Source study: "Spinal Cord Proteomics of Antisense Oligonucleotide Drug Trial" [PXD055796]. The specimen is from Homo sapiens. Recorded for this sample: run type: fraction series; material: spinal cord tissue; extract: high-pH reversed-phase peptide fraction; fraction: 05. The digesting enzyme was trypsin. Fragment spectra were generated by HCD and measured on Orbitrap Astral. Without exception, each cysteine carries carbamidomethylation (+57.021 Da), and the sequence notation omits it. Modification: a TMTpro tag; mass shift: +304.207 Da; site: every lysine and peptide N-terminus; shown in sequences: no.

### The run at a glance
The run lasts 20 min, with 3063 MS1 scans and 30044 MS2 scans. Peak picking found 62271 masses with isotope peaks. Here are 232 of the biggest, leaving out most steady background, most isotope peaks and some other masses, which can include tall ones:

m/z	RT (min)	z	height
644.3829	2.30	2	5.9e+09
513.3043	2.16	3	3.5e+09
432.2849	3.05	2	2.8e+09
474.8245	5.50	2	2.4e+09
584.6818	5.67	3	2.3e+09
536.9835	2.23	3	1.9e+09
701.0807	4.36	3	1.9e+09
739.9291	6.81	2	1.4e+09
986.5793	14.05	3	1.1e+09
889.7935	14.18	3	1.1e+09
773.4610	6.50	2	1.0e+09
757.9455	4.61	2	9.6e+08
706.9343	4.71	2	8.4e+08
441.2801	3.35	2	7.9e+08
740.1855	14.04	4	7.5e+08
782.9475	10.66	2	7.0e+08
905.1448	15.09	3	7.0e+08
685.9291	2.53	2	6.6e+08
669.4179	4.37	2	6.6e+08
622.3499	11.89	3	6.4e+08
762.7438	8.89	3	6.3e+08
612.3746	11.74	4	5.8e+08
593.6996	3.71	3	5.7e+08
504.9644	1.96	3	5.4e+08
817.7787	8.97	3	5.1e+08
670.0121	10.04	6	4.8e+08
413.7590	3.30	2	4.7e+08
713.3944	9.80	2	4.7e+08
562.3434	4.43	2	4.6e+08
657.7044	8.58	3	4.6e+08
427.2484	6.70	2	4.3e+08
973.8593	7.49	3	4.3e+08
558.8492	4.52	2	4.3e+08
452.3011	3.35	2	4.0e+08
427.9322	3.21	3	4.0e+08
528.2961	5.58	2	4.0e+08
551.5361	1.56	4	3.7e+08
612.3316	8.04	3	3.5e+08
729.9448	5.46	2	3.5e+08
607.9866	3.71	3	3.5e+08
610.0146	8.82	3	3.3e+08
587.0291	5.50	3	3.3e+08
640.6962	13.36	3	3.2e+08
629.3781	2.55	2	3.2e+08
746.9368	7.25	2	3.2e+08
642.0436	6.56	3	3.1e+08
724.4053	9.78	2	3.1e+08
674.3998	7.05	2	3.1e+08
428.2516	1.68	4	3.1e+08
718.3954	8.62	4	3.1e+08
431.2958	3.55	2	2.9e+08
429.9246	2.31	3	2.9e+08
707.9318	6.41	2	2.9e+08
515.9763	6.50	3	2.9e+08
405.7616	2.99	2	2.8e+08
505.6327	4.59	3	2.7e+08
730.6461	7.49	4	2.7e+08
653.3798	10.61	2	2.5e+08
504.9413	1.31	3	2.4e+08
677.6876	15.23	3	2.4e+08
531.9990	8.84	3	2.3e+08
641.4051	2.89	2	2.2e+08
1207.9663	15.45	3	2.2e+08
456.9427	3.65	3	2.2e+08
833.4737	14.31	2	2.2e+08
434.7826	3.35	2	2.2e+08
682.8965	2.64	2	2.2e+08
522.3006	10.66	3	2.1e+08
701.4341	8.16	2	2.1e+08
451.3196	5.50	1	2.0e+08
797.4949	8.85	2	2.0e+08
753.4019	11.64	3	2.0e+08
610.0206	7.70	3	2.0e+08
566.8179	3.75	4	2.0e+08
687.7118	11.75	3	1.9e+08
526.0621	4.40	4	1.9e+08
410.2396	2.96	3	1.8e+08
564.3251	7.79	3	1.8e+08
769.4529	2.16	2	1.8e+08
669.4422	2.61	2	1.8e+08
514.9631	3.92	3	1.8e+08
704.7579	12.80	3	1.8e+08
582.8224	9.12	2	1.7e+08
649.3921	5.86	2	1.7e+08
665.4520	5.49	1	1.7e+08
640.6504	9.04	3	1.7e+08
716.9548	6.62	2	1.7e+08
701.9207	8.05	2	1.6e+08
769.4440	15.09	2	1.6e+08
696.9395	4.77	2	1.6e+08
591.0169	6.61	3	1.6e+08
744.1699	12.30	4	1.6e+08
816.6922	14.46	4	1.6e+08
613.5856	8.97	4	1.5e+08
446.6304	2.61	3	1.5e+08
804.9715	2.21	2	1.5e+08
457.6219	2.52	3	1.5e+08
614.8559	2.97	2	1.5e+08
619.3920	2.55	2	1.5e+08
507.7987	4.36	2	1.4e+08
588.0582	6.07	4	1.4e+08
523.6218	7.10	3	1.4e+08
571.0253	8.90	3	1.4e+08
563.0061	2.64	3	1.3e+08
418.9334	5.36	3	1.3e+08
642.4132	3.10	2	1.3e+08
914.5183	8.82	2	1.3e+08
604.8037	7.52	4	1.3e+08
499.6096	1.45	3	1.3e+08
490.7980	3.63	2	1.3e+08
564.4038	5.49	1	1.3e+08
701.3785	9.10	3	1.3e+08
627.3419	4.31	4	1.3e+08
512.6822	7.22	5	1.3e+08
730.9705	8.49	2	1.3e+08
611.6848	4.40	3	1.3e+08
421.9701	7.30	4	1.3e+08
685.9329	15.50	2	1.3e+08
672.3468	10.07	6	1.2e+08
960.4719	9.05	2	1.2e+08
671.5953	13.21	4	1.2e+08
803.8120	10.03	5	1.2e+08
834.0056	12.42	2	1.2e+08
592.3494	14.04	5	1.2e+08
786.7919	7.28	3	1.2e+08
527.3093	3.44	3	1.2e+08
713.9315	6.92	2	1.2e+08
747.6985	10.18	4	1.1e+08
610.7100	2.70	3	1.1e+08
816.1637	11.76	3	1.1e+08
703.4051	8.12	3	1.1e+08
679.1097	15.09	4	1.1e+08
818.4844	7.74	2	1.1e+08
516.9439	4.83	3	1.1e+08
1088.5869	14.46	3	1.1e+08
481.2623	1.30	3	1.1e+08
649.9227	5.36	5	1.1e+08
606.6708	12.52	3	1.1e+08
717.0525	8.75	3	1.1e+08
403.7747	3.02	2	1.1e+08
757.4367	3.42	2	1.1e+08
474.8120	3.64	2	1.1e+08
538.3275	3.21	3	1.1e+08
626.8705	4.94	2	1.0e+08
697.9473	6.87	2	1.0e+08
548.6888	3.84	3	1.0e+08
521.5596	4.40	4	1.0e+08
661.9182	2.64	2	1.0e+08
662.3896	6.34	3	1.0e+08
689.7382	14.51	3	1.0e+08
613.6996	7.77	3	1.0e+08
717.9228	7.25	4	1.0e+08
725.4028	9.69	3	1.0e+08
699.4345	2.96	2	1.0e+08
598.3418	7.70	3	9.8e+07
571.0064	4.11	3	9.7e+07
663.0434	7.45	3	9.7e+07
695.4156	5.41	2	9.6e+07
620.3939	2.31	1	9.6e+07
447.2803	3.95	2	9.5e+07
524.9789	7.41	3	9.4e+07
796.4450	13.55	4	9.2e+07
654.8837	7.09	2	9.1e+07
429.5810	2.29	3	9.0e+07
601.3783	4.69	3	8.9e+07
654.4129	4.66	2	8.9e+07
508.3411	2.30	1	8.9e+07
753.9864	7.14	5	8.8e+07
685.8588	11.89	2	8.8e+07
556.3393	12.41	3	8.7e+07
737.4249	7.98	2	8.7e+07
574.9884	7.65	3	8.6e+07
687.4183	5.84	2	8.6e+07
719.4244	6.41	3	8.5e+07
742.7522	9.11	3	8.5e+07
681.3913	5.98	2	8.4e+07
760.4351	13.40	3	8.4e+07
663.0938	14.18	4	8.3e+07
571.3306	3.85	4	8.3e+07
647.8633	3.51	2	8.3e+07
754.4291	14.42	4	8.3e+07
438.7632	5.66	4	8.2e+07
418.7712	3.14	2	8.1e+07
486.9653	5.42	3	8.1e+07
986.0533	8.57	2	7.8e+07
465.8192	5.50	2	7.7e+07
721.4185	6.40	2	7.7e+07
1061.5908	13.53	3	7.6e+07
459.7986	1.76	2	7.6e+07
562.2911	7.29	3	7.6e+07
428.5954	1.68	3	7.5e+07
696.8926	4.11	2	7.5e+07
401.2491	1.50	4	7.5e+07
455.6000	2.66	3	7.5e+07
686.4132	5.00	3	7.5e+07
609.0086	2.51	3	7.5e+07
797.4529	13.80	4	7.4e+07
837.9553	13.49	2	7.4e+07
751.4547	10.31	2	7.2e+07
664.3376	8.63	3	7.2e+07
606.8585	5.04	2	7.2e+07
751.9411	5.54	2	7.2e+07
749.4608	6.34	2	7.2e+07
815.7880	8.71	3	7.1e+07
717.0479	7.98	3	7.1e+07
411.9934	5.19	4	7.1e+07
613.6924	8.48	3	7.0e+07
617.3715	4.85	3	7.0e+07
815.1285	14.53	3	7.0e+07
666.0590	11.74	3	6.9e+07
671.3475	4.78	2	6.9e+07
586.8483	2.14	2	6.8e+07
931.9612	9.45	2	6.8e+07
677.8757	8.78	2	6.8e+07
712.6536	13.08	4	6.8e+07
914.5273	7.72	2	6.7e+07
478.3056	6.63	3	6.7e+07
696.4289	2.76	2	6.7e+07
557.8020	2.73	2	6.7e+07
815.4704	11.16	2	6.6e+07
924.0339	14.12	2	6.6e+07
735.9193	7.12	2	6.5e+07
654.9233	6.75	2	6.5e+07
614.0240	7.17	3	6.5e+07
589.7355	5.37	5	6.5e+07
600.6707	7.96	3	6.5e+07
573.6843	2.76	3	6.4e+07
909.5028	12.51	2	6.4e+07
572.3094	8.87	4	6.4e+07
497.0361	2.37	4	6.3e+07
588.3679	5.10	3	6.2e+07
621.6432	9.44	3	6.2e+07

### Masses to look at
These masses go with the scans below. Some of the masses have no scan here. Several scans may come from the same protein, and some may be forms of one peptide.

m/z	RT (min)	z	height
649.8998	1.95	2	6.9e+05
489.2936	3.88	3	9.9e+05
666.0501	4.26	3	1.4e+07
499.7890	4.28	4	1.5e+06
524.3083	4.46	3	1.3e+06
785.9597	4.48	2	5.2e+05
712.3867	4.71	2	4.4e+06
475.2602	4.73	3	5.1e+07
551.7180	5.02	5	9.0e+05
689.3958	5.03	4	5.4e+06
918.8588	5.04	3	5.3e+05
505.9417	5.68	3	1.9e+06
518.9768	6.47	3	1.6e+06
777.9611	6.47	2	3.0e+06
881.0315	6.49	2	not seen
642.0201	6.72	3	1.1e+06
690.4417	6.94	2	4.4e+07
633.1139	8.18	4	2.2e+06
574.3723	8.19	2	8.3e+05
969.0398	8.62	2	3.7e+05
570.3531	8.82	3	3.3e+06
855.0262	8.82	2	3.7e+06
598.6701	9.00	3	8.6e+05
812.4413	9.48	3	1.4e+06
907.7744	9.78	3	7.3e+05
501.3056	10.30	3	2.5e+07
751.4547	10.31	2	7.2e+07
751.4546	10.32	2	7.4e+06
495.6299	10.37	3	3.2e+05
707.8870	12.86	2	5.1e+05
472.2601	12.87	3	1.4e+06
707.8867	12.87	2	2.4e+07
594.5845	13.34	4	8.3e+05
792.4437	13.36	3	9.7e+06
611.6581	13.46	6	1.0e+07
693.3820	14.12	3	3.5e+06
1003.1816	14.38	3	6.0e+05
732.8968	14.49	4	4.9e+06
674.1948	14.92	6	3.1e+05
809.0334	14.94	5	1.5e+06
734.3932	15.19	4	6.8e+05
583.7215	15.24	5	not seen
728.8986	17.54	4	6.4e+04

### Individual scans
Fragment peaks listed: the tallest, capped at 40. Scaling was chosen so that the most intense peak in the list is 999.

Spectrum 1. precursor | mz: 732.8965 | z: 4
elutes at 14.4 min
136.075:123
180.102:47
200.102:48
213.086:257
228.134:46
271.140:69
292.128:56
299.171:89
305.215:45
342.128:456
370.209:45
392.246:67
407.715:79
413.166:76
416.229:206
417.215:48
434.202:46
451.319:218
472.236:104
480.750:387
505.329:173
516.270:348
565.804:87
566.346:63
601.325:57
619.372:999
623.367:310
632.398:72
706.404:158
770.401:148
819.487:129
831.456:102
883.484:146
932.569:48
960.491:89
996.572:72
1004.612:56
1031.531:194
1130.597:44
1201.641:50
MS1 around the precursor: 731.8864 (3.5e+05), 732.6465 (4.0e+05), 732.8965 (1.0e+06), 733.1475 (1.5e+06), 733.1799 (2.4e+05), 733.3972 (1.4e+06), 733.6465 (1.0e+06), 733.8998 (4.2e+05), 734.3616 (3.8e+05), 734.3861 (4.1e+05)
Best candidate: SINPDEAVAYGAAVQAAILM(ox)GDK
Confidence: 0.99
Protein: Heat shock 70 kDa protein 1A (HSPA1A, P0DMV8) (or a close relative)
Marked peaks:
136.075: immonium Y
200.102: internal QA
213.086: internal PD
228.134: internal IN
271.140: internal QAA
292.128: internal AYG
299.171: internal AVQ
305.215: tag ion
342.128: internal PDE
370.209: internal AAVQ
392.246: b1
413.166: internal PDEA
451.319: y1
505.329: b2
566.346: y2
619.372: b3
623.367: y3
706.404: y4-CH4SO
770.401: y4
819.487: y5-CH4SO
831.456: b5
883.484: y5
932.569: y6-CH4SO
960.491: b6
996.572: y6
1031.531: b7
1130.597: b8
1201.641: b9

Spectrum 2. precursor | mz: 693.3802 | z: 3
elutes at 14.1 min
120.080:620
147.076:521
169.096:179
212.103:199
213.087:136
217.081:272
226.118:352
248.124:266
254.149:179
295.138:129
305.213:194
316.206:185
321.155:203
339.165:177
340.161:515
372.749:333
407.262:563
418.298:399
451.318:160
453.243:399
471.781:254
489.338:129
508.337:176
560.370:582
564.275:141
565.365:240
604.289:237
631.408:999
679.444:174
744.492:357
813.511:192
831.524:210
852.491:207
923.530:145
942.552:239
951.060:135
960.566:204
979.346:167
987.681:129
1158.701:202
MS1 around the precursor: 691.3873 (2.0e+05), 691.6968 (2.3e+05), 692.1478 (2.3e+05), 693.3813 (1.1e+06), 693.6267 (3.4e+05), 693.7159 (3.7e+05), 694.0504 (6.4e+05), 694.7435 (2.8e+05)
Best candidate: LAAAISEVVSQTPASTTQ
Confidence: 0.99
Protein: Calpastatin (CAST, P20810)
Marked peaks:
147.076: y1
169.096: internal PA
217.081: internal SE
248.124: y2
305.213: tag ion
418.298: b1
489.338: b2
560.370: b3
604.289: y6
631.408: b4
744.492: b5
813.511: b6-H2O
831.524: b6
942.552: b7-H2O
960.566: b7
1158.701: b9

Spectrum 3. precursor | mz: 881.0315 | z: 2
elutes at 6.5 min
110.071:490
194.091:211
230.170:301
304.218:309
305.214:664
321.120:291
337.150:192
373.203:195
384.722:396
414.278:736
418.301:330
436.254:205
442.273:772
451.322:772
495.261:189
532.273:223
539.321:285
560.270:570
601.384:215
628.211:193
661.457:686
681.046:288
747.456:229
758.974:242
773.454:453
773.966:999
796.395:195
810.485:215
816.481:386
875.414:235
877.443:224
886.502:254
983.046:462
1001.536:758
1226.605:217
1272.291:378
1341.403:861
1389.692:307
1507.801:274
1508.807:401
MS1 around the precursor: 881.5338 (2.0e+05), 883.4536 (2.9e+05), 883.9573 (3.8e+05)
Best candidate: HPDIYAVPIK
Confidence: 0.98
Protein: Tight junction protein 2 (TJP2, Q9UDY2)
Marked peaks:
110.071: immonium H
305.214: tag ion
414.278: a1
442.273: b1
451.322: y1
539.321: b2
560.270: internal PDIYA
661.457: y3
1001.536: b6

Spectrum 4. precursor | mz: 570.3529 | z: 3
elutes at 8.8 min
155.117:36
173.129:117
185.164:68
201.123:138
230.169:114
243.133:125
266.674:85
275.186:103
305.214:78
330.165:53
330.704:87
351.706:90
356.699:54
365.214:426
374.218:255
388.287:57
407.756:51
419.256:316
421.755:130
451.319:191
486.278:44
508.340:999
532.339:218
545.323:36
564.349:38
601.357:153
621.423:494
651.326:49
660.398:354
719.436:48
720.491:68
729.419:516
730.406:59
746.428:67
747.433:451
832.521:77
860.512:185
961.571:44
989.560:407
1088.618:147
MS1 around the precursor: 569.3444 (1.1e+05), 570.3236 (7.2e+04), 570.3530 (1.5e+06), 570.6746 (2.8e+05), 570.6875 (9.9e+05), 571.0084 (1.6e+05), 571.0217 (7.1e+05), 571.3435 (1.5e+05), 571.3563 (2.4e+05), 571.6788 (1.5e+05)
Best candidate: NIQSLEVIGK
Confidence: 0.99
Protein: Platelet basic protein (PPBP, P02775)
Marked peaks:
173.129: internal SL-CO
201.123: internal SL
243.133: internal LE
305.214: tag ion
330.165: internal SLE
419.256: b1
451.319: y1
508.340: y2
532.339: b2
564.349: prec-H2O^3
621.423: y3
660.398: b3
719.436: a4
720.491: y4
729.419: b4-H2O
730.406: b4-NH3
747.433: b4
832.521: a5
860.512: b5
989.560: b6
1088.618: b7

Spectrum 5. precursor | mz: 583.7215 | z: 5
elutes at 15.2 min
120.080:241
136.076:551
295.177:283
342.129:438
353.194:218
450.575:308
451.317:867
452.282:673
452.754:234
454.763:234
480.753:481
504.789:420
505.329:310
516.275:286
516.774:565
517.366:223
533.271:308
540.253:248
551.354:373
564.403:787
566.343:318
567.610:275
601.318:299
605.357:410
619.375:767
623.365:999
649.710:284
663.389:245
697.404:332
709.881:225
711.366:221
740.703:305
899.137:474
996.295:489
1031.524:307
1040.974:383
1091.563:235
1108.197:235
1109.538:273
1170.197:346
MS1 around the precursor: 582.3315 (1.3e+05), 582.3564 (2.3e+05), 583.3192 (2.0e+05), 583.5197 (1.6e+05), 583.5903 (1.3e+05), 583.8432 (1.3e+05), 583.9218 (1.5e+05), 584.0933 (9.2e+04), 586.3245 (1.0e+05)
Best candidate: SINPDEAVAYGAAVQAAILMGDK via the M+2 peak
Confidence: 0.90
Protein: Heat shock 70 kDa protein 1A (HSPA1A, P0DMV8) (or a close relative)
Marked peaks:
136.076: immonium Y
342.129: internal PDE
451.317: y1
505.329: b2
566.343: y2
605.357: y3-H2O
619.375: b3
623.365: y3
1031.524: b7

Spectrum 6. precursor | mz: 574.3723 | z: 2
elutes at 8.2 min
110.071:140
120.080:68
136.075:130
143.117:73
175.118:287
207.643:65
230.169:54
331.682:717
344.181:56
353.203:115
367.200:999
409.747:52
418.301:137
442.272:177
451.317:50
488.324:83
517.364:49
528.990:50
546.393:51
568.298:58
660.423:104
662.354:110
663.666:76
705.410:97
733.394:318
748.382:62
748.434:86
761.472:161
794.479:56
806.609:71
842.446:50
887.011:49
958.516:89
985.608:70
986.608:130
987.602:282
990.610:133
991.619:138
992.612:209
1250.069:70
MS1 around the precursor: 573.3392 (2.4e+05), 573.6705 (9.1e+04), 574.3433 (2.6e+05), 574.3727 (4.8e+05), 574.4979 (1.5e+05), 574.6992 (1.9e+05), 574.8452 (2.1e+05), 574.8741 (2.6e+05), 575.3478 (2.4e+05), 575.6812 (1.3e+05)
Best candidate: LIETIVR
Confidence: 0.80
Other possibilities: IEIVTLR (prob. 0.05)
Another sequence also explains some of the peaks.
Protein: RNA polymerase II-associated protein 1 (RPAP1, Q9BWH6), if the peptide is right
Marked peaks for the leading candidate:
175.118: y1
418.301: b1
488.324: y4
660.423: b3
761.472: b4

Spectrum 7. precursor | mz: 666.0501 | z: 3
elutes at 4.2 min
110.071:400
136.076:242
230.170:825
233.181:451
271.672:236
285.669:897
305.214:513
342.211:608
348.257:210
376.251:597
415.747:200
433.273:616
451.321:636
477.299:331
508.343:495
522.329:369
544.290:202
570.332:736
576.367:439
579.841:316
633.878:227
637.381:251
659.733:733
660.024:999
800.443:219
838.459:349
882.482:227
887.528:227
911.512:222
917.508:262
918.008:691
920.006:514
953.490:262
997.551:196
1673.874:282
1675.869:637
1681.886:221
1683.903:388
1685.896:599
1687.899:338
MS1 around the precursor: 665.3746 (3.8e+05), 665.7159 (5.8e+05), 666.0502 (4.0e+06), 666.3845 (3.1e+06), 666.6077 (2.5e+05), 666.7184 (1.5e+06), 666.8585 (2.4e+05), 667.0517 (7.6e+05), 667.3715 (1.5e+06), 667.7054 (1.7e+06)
Best candidate: ATVFDDCKK
Confidence: 0.99
Protein: Syntaxin-binding protein 3 (STXBP3, O00186)
Marked peaks:
305.214: tag ion
348.257: a1
376.251: b1
451.321: y1
477.299: b2
522.329: y3^2
576.367: b3
579.841: y4^2
838.459: b5
953.490: b6

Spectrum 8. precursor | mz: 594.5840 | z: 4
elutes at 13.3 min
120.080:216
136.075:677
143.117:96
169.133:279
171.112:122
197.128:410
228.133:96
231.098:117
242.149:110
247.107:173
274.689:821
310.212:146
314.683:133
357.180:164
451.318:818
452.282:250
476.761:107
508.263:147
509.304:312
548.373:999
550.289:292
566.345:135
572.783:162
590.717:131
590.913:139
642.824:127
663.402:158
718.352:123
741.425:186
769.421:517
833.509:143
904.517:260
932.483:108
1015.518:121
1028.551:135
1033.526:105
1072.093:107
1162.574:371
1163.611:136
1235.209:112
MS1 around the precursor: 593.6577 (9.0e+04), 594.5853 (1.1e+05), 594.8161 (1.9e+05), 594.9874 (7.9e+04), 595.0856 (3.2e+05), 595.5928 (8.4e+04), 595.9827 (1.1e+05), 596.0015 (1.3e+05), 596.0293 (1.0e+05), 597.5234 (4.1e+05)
Best candidate: FGPYYTEPVIAGLDPK
Confidence: 0.99
Protein: Proteasome subunit beta type-3 (PSMB3, P49720)
Marked peaks:
120.080: immonium F
136.075: immonium Y
143.117: internal GL-CO
169.133: internal PV-CO
171.112: internal GL
197.128: internal PV
231.098: internal TE
242.149: internal IAG
274.689: y2^2
310.212: internal PVI
451.318: y1
452.282: b1
509.304: b2
548.373: y2
663.402: y3
741.425: a4
769.421: b4
833.509: y5
932.483: b5
1015.518: b6-H2O
1033.526: b6
1162.574: b7

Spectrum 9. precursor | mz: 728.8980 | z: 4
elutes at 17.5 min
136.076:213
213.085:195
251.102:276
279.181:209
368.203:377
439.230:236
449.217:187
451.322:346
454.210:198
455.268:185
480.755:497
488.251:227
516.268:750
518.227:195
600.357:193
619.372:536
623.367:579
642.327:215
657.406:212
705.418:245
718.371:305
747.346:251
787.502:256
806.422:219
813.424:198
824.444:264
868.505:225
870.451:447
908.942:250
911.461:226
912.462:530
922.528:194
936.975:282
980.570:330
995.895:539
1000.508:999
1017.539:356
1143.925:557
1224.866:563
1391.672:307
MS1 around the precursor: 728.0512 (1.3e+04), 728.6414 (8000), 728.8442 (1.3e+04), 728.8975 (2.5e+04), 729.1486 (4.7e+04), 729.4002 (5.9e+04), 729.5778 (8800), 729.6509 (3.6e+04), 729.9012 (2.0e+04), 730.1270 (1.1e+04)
Relative to scan 1, the neutral mass is about 15.99 Da lighter. The peaks in common include that scan's b3, y1 and y3. Moved by the same mass: that scan's y6 to 980.570.
Best candidate: SINPDEAVAYGAAVQAAILMGDK
Confidence: 0.60
Protein: Heat shock 70 kDa protein 1A (HSPA1A, P0DMV8) (or a close relative), if the peptide is right
Marked peaks:
136.076: immonium Y
451.322: y1
619.372: b3
623.367: y3
980.570: y6

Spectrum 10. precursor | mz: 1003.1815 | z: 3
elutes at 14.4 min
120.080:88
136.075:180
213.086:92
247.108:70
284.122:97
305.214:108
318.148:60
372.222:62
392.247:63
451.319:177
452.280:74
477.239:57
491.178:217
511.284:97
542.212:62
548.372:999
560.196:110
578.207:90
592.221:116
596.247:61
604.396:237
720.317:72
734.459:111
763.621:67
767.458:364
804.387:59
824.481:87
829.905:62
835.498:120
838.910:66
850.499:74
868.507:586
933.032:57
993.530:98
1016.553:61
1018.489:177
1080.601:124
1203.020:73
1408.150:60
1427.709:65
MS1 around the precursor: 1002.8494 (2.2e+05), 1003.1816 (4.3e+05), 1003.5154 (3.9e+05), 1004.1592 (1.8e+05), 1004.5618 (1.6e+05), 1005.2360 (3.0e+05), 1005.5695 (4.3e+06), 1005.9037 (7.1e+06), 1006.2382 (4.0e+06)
Best candidate: SLVYTPDYDSFTLDSYTWPK via the M+1 peak
Confidence: 0.90
Protein: NADP-dependent malic enzyme, mitochondrial (ME3, Q16798)
Marked peaks:
120.080: immonium F
136.075: immonium Y
213.086: internal PD
305.214: tag ion
392.247: b1
451.319: y1
491.178: internal PDYD
548.372: y2
578.207: internal PDYDS
604.396: b3
734.459: y3
767.458: b4
835.498: y4
850.499: b5-H2O
868.507: b5
1080.601: b7
1427.709: b10-H2O

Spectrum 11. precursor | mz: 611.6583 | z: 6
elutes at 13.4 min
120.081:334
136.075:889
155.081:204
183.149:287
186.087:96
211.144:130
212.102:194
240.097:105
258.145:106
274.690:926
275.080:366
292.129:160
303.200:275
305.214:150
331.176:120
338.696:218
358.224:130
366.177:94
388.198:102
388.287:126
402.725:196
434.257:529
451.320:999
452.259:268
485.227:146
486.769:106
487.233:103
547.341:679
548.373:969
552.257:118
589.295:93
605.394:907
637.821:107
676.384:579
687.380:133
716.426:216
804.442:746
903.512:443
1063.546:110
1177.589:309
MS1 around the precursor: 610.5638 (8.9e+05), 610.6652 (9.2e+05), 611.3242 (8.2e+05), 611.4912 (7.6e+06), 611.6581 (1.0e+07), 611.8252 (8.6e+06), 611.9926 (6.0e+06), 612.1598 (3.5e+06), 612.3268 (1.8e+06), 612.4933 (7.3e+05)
Best candidate: ELEQVCNPIISGLYQGAGGPGPGGFGAQGPK via the M+1 peak
Confidence: 0.90
Protein: Heat shock 70 kDa protein 1A (HSPA1A, P0DMV8)
Marked peaks:
120.081: immonium F
136.075: immonium Y
155.081: internal GP
183.149: internal PI-CO
186.087: internal QG
211.144: internal PI
212.102: internal NP
258.145: internal ISG
274.690: y2^2
275.080: internal CN
292.129: internal YQ
303.200: y3^2
305.214: tag ion
366.177: internal PGPGG
434.257: b1
451.320: y1
487.233: internal PGGFGA
547.341: b2
548.373: y2
605.394: y3
676.384: b3
687.380: y12^2
716.426: y4-NH3
804.442: b4
903.512: b5
1063.546: b6
1177.589: b7

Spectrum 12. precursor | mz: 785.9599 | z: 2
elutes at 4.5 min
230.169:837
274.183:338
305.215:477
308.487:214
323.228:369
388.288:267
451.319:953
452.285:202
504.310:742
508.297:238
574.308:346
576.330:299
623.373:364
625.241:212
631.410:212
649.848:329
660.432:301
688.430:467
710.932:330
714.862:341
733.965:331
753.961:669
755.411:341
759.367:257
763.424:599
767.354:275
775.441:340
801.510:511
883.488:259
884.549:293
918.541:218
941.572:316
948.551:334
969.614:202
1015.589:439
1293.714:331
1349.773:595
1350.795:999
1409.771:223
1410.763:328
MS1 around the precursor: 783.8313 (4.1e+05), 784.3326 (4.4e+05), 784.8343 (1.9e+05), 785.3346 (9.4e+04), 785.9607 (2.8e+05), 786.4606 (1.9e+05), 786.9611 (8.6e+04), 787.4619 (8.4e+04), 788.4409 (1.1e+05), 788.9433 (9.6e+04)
Compared with scan 1, the neutral mass is about 1357.65 Da lighter. Recurring here: that scan's y1, y3 and y5.
Best candidate: QAAILM(ox)GDK
Confidence: 0.99
Protein: Heat shock 70 kDa protein 1A (HSPA1A, P0DMV8) (or a close relative)
Marked peaks:
305.215: tag ion
451.319: y1
504.310: b2
623.373: y3
660.432: a4
688.430: b4
753.961: prec-CH4SO^2
801.510: b5
883.488: y5
884.549: b6-CH4SO
941.572: b7-CH4SO
948.551: b6

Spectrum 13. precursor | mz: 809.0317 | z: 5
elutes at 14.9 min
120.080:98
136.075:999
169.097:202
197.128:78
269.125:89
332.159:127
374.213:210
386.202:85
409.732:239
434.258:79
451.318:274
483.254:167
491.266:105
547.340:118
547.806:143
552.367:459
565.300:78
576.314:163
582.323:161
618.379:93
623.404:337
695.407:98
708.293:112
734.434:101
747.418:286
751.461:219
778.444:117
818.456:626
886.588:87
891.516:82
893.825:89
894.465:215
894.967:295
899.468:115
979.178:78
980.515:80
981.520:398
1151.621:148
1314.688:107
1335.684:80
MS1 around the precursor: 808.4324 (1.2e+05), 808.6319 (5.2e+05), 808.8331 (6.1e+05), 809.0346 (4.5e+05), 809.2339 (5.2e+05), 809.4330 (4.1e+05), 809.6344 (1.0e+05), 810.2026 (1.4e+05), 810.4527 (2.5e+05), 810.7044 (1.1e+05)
Best candidate: EIAEAYLGYPVTN(deam)AVITVPAYFNDSQRQATK via the M+2 peak
Confidence: 0.40
Other possibilities: EIAEAYLGYPVTNAVITVPAYFN(deam)DSQRQATK via the M+2 peak (prob. 0.15); EIAEAYLGYPVTNAVITVPAYFNDSQ(deam)RQATK via the M+2 peak (prob. 0.15); EIAEAYLGYPVTNAVITVPAYFNDSQRQ(deam)ATK via the M+2 peak (prob. 0.15)
Protein: Heat shock 70 kDa protein 1A (HSPA1A, P0DMV8)
Marked peaks for the leading candidate:
120.080: immonium F
136.075: immonium Y
169.097: internal PA
197.128: internal PV
332.159: internal PAY
434.258: b1
451.318: y1
547.340: b2
552.367: y2
618.379: b3
623.404: y3
708.293: internal PAYFND
734.434: y4-NH3
747.418: b4
751.461: y4
818.456: b5
981.520: b6
1151.621: b8
1314.688: b9

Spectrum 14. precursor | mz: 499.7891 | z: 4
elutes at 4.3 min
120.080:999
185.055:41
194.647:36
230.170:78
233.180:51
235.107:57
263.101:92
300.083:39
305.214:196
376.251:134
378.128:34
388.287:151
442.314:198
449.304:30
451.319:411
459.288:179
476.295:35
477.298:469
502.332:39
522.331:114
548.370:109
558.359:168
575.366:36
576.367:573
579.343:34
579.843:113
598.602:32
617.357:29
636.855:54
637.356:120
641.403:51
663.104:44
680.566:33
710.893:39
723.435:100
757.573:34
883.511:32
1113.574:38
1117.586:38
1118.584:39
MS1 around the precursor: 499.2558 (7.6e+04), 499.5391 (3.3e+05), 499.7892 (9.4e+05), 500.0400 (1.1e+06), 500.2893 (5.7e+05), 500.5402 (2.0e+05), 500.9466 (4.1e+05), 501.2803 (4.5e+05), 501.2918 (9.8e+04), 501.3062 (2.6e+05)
The same neutral mass as scan 7, at another charge and at about the same time. Shared peaks include that scan's b1, b2, b3, y1, y3^2 and y4^2.
Best candidate: ATVFDDCKK
Confidence: 0.99
Protein: Syntaxin-binding protein 3 (STXBP3, O00186)
Marked peaks:
120.080: immonium F
235.107: internal FD-CO
263.101: internal FD
305.214: tag ion
376.251: b1
378.128: internal FDD
442.314: y2^2
449.304: a2
451.319: y1
459.288: b2-H2O
477.298: b2
522.331: y3^2
548.370: a3
558.359: b3-H2O
576.367: b3
579.843: y4^2
637.356: y5^2
710.893: y6^2
723.435: b4

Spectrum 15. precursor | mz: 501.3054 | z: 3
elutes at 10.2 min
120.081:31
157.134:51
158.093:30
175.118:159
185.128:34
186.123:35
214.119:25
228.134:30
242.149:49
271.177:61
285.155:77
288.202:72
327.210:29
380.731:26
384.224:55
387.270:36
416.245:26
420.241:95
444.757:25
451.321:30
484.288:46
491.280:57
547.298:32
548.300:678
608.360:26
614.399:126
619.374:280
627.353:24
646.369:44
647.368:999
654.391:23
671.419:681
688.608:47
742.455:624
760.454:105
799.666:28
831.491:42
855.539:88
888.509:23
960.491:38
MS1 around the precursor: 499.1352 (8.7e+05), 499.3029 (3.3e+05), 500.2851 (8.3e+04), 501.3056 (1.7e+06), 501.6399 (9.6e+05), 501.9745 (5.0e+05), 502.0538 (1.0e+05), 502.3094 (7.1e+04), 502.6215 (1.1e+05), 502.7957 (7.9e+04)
Best candidate: DAGVIAGLNVLR
Confidence: 0.99
Protein: Heat shock 70 kDa protein 1A (HSPA1A, P0DMV8) (or a close relative)
Marked peaks:
157.134: internal IA-CO
158.093: y1-NH3
175.118: y1
185.128: internal IA
186.123: internal NV-CO
214.119: internal NV
228.134: internal LN
242.149: internal IAG
271.177: y2-NH3
285.155: internal GLN
288.202: y2
384.224: internal GLNV
387.270: y3
420.241: b1
484.288: y4-NH3
491.280: b2
548.300: b3
614.399: y5
619.374: a4
647.368: b4
654.391: y6-NH3
671.419: y6
742.455: y7
760.454: b5
831.491: b6
855.539: y8
888.509: b7

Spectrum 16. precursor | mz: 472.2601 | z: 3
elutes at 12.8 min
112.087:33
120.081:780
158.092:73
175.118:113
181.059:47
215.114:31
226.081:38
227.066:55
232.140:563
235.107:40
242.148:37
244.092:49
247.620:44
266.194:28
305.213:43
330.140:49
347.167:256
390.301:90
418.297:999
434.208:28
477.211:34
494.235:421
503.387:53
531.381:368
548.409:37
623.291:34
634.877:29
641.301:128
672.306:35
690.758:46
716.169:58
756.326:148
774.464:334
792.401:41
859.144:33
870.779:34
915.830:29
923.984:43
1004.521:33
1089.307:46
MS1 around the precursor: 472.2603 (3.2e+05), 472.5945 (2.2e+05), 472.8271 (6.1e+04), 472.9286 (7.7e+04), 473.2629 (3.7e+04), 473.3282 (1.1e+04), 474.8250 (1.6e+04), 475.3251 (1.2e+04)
Best candidate: LLQDFFN(deam)GR
Confidence: 0.99
Protein: Heat shock 70 kDa protein 1A (HSPA1A, P0DMV8)
Marked peaks:
112.087: immonium R-NH3
120.081: immonium F
158.092: y1-NH3
175.118: y1
215.114: y2-NH3
232.140: y2
242.148: internal LQ
244.092: internal QD
247.620: y4^2
305.213: tag ion
330.140: y3-NH3
347.167: y3
390.301: a1
418.297: b1
477.211: y4-NH3
494.235: y4
503.387: a2
531.381: b2
641.301: y5
756.326: y6
774.464: b4

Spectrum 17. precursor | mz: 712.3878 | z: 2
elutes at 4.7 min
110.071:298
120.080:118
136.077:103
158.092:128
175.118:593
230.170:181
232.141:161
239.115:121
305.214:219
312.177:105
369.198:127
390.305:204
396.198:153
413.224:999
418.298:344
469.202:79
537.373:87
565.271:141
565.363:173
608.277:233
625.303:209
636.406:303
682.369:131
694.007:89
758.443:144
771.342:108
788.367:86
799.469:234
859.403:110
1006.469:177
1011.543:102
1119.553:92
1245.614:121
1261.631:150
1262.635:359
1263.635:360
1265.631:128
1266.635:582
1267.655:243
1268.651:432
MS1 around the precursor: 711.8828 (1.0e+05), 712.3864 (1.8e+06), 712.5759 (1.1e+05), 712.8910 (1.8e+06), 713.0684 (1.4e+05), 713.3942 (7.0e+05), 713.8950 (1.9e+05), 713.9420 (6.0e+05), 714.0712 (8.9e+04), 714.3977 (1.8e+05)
Best candidate: LFAYPDTHR
Confidence: 0.99
Protein: Catalase (CAT, P04040)
Marked peaks:
110.071: immonium H
120.080: immonium F
136.077: immonium Y
158.092: y1-NH3
175.118: y1
239.115: internal TH
305.214: tag ion
312.177: y2
390.305: a1
396.198: y3-NH3
413.224: y3
418.298: b1
537.373: a2
565.363: b2
608.277: y5-NH3
625.303: y5
636.406: b3
771.342: y6-NH3
788.367: y6
799.469: b4
859.403: y7
1006.469: y8
1011.543: b6

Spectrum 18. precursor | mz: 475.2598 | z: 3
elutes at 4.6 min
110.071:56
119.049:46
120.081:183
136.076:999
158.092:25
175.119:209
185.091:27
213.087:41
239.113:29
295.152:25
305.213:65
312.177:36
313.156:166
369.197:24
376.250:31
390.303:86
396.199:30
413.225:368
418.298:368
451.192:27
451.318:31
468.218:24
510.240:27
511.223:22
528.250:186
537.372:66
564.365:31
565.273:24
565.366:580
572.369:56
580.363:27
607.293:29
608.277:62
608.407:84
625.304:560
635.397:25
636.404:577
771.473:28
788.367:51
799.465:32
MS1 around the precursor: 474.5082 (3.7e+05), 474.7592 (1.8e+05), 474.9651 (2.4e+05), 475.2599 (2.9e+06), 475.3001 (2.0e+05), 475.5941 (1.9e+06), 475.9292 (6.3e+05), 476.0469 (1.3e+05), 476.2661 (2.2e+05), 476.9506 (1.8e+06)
The same neutral mass as scan 17, in a different charge state and at about the same time. Shared peaks include that scan's b2, b3, b4, y1, y2, y3, y5 and y6.
Best candidate: LFAYPDTHR
Confidence: 0.99
Protein: Catalase (CAT, P04040)
Marked peaks:
110.071: immonium H
120.081: immonium F
136.076: immonium Y
158.092: y1-NH3
175.119: y1
185.091: internal PD-CO
213.087: internal PD
239.113: internal TH
295.152: y2-NH3
305.213: tag ion
312.177: y2
313.156: y5^2
390.303: a1
396.199: y3-NH3
413.225: y3
418.298: b1
451.192: internal PDTH
510.240: y4-H2O
511.223: y4-NH3
528.250: y4
537.372: a2
565.366: b2
607.293: y5-H2O
608.277: y5-NH3
608.407: a3
625.304: y5
636.404: b3
771.473: a4
788.367: y6
799.465: b4

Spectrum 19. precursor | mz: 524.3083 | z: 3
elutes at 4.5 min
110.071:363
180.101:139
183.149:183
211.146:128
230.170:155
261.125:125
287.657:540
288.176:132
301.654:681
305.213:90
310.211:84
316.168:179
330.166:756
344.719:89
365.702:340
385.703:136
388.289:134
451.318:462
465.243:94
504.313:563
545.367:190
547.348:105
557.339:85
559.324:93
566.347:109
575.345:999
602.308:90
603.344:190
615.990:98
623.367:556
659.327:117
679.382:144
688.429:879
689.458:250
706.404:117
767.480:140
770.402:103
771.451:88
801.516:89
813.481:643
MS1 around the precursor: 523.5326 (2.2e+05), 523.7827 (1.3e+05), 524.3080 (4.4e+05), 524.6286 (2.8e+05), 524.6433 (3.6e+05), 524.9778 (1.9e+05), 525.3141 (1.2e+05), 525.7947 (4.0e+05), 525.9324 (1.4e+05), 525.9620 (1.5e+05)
Same neutral mass as scan 12, at another charge and at about the same time. Recurring here: scan 12's b2, b4, b5, y1 and y3.
Best candidate: QAAILM(ox)GDK
Confidence: 0.99
Protein: Heat shock 70 kDa protein 1A (HSPA1A, P0DMV8) (or a close relative)
Marked peaks:
305.213: tag ion
385.703: y4^2
451.318: y1
504.313: b2
547.348: a3
557.339: b3-H2O
566.347: y2
575.345: b3
623.367: y3
688.429: b4
706.404: y4-CH4SO
770.402: y4
801.516: b5

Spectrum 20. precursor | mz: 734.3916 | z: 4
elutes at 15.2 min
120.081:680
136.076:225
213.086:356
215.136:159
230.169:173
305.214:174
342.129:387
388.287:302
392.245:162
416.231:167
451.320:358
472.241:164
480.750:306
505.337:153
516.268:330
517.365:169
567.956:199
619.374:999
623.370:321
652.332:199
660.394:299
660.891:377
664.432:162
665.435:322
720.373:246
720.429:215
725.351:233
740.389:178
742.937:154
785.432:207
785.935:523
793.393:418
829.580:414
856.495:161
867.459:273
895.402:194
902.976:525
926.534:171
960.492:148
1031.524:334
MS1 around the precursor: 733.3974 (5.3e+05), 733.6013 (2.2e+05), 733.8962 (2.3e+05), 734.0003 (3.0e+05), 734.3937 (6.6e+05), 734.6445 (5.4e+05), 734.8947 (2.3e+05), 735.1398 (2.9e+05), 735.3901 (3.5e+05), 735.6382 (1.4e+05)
Best candidate: SINPDEAVAYGAAVQAAILMGDK, carrying a sodium ion in place of a proton (+21.982 Da) at an undetermined site
Confidence: 0.40
Protein: Heat shock 70 kDa protein 1A (HSPA1A, P0DMV8) (or a close relative), if the peptide is right
Marked peaks:
136.076: immonium Y
305.214: tag ion
342.129: internal PDE
392.245: b1
451.320: y1
505.337: b2
619.374: b3
785.935: y13^2
867.459: y14^2
902.976: y15^2
960.492: b6
1031.524: b7

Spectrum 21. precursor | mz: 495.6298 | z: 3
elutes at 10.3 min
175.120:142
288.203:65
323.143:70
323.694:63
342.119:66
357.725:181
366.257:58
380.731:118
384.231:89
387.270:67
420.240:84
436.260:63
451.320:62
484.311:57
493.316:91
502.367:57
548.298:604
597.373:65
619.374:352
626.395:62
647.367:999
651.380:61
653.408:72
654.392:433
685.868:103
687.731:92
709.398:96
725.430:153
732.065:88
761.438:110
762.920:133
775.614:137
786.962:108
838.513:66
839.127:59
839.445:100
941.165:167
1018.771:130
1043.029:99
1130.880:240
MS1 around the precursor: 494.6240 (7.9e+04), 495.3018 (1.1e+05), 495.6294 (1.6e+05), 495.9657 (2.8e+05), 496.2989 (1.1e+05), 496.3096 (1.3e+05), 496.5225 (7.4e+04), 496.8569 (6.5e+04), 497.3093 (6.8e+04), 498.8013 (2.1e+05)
Relative to scan 15, the neutral mass is about 17.03 Da lighter. Shared peaks include scan 15's b1, b3, b4, y1, y2 and y3. Moved by the same mass: scan 15's y5 to 597.373, y6 to 654.392, y7 to 725.430, y8 to 838.513.
Best candidate: DAGVIAGLN(-nh3)VLR
Confidence: 0.70
Protein: Heat shock 70 kDa protein 1A (HSPA1A, P0DMV8) (or a close relative), if the peptide is right
Marked peaks:
175.120: y1
288.203: y2
387.270: y3
420.240: b1
548.298: b3
597.373: y5
619.374: a4
647.367: b4
654.392: y6
725.430: y7
838.513: y8

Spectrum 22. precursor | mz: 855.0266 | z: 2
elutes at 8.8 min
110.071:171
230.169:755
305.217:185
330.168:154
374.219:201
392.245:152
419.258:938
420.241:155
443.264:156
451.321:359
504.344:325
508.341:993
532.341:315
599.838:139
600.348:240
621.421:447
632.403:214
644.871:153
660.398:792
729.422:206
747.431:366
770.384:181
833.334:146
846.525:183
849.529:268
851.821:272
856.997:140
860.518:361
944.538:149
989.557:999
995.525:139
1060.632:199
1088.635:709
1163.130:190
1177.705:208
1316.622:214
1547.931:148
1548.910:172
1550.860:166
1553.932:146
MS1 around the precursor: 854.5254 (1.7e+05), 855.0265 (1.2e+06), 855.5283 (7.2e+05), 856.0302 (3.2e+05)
Same neutral mass as scan 4, at another charge and at about the same time. Recurring here: that scan's b3, b4, b5, b6, b7, y1, y2 and y3.
Best candidate: NIQSLEVIGK
Confidence: 0.99
Protein: Platelet basic protein (PPBP, P02775)
Marked peaks:
305.217: tag ion
330.168: internal SLE
419.258: b1
451.321: y1
504.344: a2
508.341: y2
532.341: b2
621.421: y3
632.403: a3
660.398: b3
729.422: b4-H2O
747.431: b4
846.525: prec-NH3^2
849.529: y5
860.518: b5
989.557: b6
1060.632: a7
1088.635: b7
1177.705: y8

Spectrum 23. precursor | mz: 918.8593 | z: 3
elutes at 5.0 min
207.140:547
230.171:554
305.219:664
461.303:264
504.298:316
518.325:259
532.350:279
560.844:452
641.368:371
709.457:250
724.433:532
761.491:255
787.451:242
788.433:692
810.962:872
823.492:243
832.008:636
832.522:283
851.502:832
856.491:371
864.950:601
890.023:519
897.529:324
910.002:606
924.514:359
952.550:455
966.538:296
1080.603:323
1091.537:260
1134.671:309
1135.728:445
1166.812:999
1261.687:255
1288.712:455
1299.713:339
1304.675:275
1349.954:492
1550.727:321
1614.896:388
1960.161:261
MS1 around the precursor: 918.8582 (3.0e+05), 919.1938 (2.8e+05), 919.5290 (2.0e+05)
Best candidate: GHAAFTSDPKPTIEVSGK
Confidence: 0.90
Protein: Glutathione reductase, mitochondrial (GSR, P00390)
Marked peaks:
641.368: b4
788.433: b5
810.962: b10^2
823.492: y5
832.522: y10^2
890.023: y11^2
910.002: b12^2
966.538: b13^2
1080.603: b15^2
1091.537: b8
1134.671: y8

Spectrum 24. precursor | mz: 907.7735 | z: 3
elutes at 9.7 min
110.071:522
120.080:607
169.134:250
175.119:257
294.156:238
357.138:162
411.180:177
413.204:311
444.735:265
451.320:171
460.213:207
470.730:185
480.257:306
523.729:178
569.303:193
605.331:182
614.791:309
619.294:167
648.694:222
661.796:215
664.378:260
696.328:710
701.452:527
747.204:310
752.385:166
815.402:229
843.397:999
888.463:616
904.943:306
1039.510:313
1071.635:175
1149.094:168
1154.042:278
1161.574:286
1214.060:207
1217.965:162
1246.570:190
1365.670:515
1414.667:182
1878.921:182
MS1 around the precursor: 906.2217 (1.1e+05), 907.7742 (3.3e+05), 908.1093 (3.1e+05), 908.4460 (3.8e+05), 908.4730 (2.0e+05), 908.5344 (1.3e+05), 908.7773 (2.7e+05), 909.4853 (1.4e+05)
Best candidate: GSSCFPVDTTGFCLHSAIYAAR
Confidence: 0.90
Protein: Beta-adducin (ADD2, P35612)
Marked peaks:
110.071: immonium H
120.080: immonium F
175.119: y1
411.180: internal CLH
413.204: internal PVDT
444.735: y8^2
480.257: y4
664.378: y6
696.328: b4
815.402: a5
843.397: b5
888.463: y8
1039.510: b7
1161.574: y10
1365.670: y12
1878.921: y17

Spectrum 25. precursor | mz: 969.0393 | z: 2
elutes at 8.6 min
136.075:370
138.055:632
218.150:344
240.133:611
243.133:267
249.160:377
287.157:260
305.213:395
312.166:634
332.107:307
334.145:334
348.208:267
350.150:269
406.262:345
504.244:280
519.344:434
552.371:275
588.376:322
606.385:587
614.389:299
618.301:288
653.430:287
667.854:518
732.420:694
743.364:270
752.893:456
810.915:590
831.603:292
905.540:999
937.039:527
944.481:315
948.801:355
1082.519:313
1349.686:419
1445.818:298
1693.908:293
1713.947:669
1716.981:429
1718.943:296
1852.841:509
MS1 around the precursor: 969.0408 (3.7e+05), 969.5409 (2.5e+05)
Best candidate: TLSGLEVSM(ox)VTAVPGR
Confidence: 0.90
Protein: Glutathione reductase, mitochondrial (GSR, P00390)
Marked peaks:
305.213: tag ion
312.166: y3-NH3
334.145: internal VSM(ox)
406.262: b1
519.344: b2
588.376: b3-H2O
606.385: b3
905.540: b6
937.039: prec-CH4SO^2
1445.818: b12-CH4SO

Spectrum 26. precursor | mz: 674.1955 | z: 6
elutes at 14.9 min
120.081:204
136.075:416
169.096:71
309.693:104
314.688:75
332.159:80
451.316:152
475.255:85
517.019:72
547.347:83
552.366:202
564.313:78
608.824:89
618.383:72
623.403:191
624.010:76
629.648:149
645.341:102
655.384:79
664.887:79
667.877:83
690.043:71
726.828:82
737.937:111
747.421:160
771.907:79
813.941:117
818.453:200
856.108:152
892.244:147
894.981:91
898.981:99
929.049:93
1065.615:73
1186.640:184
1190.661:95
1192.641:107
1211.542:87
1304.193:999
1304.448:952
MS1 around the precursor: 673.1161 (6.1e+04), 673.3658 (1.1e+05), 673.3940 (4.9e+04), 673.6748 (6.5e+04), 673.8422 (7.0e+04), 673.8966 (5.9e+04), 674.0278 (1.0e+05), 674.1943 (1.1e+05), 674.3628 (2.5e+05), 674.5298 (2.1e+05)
Best candidate: EIAEAYLGYPVTNAVITVPAYFN(deam)DSQRQATK via the M+1 peak
Confidence: 0.20
Other possibilities: EIAEAYLGYPVTN(deam)AVITVPAYFNDSQRQATK via the M+1 peak (prob. 0.15); EIAEAYLGYPVTNAVITVPAYFNDSQRQ(deam)ATK via the M+1 peak (prob. 0.10); EIAEAYLGYPVTNAVITVPAYFNDSQ(deam)RQATK via the M+1 peak (prob. 0.05)
Protein: Heat shock 70 kDa protein 1A (HSPA1A, P0DMV8), if the peptide is right
Marked peaks for the leading candidate:
120.081: immonium F
136.075: immonium Y
332.159: internal PAY
451.316: y1
547.347: b2
552.366: y2
618.383: b3
623.403: y3
747.421: b4
818.453: b5

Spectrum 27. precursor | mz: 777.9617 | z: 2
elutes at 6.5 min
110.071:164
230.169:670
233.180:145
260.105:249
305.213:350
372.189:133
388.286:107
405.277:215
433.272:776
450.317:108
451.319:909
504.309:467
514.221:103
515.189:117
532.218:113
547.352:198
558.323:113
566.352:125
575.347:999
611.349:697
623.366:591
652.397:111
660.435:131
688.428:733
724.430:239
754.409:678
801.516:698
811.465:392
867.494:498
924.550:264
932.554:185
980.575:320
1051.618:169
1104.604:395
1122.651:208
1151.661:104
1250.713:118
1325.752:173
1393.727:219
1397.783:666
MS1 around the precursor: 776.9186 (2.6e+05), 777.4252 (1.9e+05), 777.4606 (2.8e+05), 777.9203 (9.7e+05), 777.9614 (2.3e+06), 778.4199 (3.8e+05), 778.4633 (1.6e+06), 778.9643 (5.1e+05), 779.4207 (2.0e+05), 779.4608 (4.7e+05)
Compared with scan 19, this peptide measures about 15.99 Da lighter. The peaks in common include that scan's b2, b3, b4, b5, y1, y2 and y3. Moved by the same mass: that scan's y4 to 754.409.
Best candidate: QAAILMGDK
Confidence: 0.99
Protein: Heat shock 70 kDa protein 1A (HSPA1A, P0DMV8) (or a close relative)
Marked peaks:
305.213: tag ion
405.277: a1
433.272: b1
451.319: y1
504.309: b2
547.352: a3
558.323: b3-NH3
566.352: y2
575.347: b3
623.366: y3
660.435: a4
688.428: b4
754.409: y4
801.516: b5
867.494: y5
932.554: b6
980.575: y6
1051.618: y7
1104.604: b8
1122.651: y8

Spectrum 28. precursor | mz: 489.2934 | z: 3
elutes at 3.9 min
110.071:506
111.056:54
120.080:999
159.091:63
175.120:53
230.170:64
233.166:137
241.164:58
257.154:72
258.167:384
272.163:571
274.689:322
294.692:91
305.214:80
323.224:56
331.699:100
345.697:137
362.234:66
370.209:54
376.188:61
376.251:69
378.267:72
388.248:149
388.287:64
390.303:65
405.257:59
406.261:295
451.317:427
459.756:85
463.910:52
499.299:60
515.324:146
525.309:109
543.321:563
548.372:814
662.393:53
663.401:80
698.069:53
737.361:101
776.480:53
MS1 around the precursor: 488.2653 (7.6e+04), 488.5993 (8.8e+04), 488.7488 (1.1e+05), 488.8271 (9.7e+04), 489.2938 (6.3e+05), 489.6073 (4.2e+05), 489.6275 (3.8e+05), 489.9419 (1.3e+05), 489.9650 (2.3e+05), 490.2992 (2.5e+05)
Best candidate: THFLDPK
Confidence: 0.99
Protein: Acyl-coenzyme A thioesterase THEM4 (THEM4, Q5T1C6)
Marked peaks:
110.071: immonium H
120.080: immonium F
272.163: b2^2
274.689: y2^2
305.214: tag ion
345.697: b3^2
376.188: internal FLD
378.267: a1
406.261: b1
451.317: y1
459.756: b5^2
515.324: a2
525.309: b2-H2O
543.321: b2
548.372: y2
662.393: a3
663.401: y3
776.480: y4

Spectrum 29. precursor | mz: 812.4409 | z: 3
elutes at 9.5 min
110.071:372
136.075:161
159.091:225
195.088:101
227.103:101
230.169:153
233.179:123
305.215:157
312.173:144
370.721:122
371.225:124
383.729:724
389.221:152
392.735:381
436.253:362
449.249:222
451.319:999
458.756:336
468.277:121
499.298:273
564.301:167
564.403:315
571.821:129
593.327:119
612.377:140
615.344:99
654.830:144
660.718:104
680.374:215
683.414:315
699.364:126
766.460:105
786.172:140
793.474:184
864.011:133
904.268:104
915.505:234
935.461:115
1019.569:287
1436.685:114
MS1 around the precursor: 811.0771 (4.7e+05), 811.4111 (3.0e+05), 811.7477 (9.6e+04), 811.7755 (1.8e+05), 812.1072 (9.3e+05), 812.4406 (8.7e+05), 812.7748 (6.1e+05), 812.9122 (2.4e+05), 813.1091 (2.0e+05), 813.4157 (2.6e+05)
Best candidate: GHLATMLNSWPEDNIK via the M+1 peak
Confidence: 0.99
Protein: NADP-dependent malic enzyme, mitochondrial (ME3, Q16798)
Marked peaks:
110.071: immonium H
159.091: immonium W
227.103: internal PE
305.215: tag ion
383.729: b5-H2O^2
392.735: b5^2
449.249: b6-H2O^2
451.319: y1
499.298: b2
564.403: y2
571.821: b8^2
612.377: b3
615.344: b9^2
683.414: b4
699.364: b10-H2O^2
766.460: b5-H2O
793.474: y4
915.505: b6
1019.569: y6

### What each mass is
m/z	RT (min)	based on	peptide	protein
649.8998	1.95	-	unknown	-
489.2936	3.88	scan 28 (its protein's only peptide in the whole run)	THFLDPK	THEM4 (rests on one peptide)
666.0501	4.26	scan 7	ATVFDDCKK	STXBP3
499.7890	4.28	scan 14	ATVFDDCKK	STXBP3
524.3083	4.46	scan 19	QAAILM(ox)GDK	HSPA1A (or a close relative)
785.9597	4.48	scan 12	QAAILM(ox)GDK	HSPA1A (or a close relative)
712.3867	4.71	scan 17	LFAYPDTHR	CAT
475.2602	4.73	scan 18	LFAYPDTHR	CAT
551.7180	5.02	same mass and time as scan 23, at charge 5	GHAAFTSDPKPTIEVSGK	GSR
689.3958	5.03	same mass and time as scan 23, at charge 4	GHAAFTSDPKPTIEVSGK	GSR
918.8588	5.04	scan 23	GHAAFTSDPKPTIEVSGK	GSR
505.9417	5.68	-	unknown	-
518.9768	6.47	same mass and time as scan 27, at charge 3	QAAILMGDK	HSPA1A (or a close relative)
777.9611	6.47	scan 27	QAAILMGDK	HSPA1A (or a close relative)
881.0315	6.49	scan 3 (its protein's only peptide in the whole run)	HPDIYAVPIK	TJP2 (rests on one peptide)
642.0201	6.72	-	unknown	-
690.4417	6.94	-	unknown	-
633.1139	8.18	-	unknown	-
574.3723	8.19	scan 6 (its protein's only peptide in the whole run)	LIETIVR (uncertain)	RPAP1, if the peptide is right (rests on one peptide)
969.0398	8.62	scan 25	TLSGLEVSM(ox)VTAVPGR	GSR
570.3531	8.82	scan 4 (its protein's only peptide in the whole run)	NIQSLEVIGK	PPBP (rests on one peptide)
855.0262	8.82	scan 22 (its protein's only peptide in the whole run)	NIQSLEVIGK	PPBP (rests on one peptide)
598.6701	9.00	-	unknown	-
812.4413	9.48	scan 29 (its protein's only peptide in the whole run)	GHLATMLNSWPEDNIK via the M+1 peak	ME3 (rests on one peptide)
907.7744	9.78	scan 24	GSSCFPVDTTGFCLHSAIYAAR	ADD2
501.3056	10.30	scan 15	DAGVIAGLNVLR	HSPA1A (or a close relative)
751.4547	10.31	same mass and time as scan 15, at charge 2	DAGVIAGLNVLR	HSPA1A (or a close relative)
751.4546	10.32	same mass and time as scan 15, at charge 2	DAGVIAGLNVLR	HSPA1A (or a close relative)
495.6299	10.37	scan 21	DAGVIAGLN(-nh3)VLR (uncertain)	HSPA1A (or a close relative), if the peptide is right
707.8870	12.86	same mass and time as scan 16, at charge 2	LLQDFFN(deam)GR	HSPA1A
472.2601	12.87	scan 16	LLQDFFN(deam)GR	HSPA1A
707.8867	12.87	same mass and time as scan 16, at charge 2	LLQDFFN(deam)GR	HSPA1A
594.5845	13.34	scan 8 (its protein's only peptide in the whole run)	FGPYYTEPVIAGLDPK	PSMB3 (rests on one peptide)
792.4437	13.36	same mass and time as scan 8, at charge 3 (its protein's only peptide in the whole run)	FGPYYTEPVIAGLDPK	PSMB3 (rests on one peptide)
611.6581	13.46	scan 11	ELEQVCNPIISGLYQGAGGPGPGGFGAQGPK via the M+1 peak	HSPA1A
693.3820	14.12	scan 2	LAAAISEVVSQTPASTTQ	CAST
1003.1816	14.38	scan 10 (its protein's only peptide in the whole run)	SLVYTPDYDSFTLDSYTWPK via the M+1 peak	ME3 (rests on one peptide)
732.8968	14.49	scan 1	SINPDEAVAYGAAVQAAILM(ox)GDK	HSPA1A (or a close relative)
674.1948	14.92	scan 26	EIAEAYLGYPVTNAVITVPAYFN(deam)DSQRQATK via the M+1 peak (only a guess)	HSPA1A, if the peptide is right
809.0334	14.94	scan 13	EIAEAYLGYPVTN(deam)AVITVPAYFNDSQRQATK via the M+2 peak (uncertain)	HSPA1A
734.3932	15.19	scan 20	SINPDEAVAYGAAVQAAILMGDK and a sodium ion in place of a proton (+21.982 Da), position not fixed by the fragments (only a guess)	HSPA1A (or a close relative), if the peptide is right
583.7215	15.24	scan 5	SINPDEAVAYGAAVQAAILMGDK via the M+2 peak	HSPA1A (or a close relative)
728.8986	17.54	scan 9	SINPDEAVAYGAAVQAAILMGDK (uncertain)	HSPA1A (or a close relative), if the peptide is right

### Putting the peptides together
- Scans 1, 5, 11, 12, 13, 15, 16, 19 and 27: 6 peptides of Heat shock 70 kDa protein 1A (HSPA1A, P0DMV8). These scans cover residues 129-171, 349-357, 362-384 and 598-628 of its 641 residues. 3 of the peptides could also come from a close relative. Scans 9, 20, 21 and 26 may belong here too.
- Scans 10 and 29: 2 peptides of NADP-dependent malic enzyme, mitochondrial (ME3, Q16798). These scans cover residues 166-181 and 577-596 of its 604 residues.
- Scans 23 and 25: 2 peptides of Glutathione reductase, mitochondrial (GSR, P00390). These scans cover residues 172-189 and 301-316 of its 522 residues.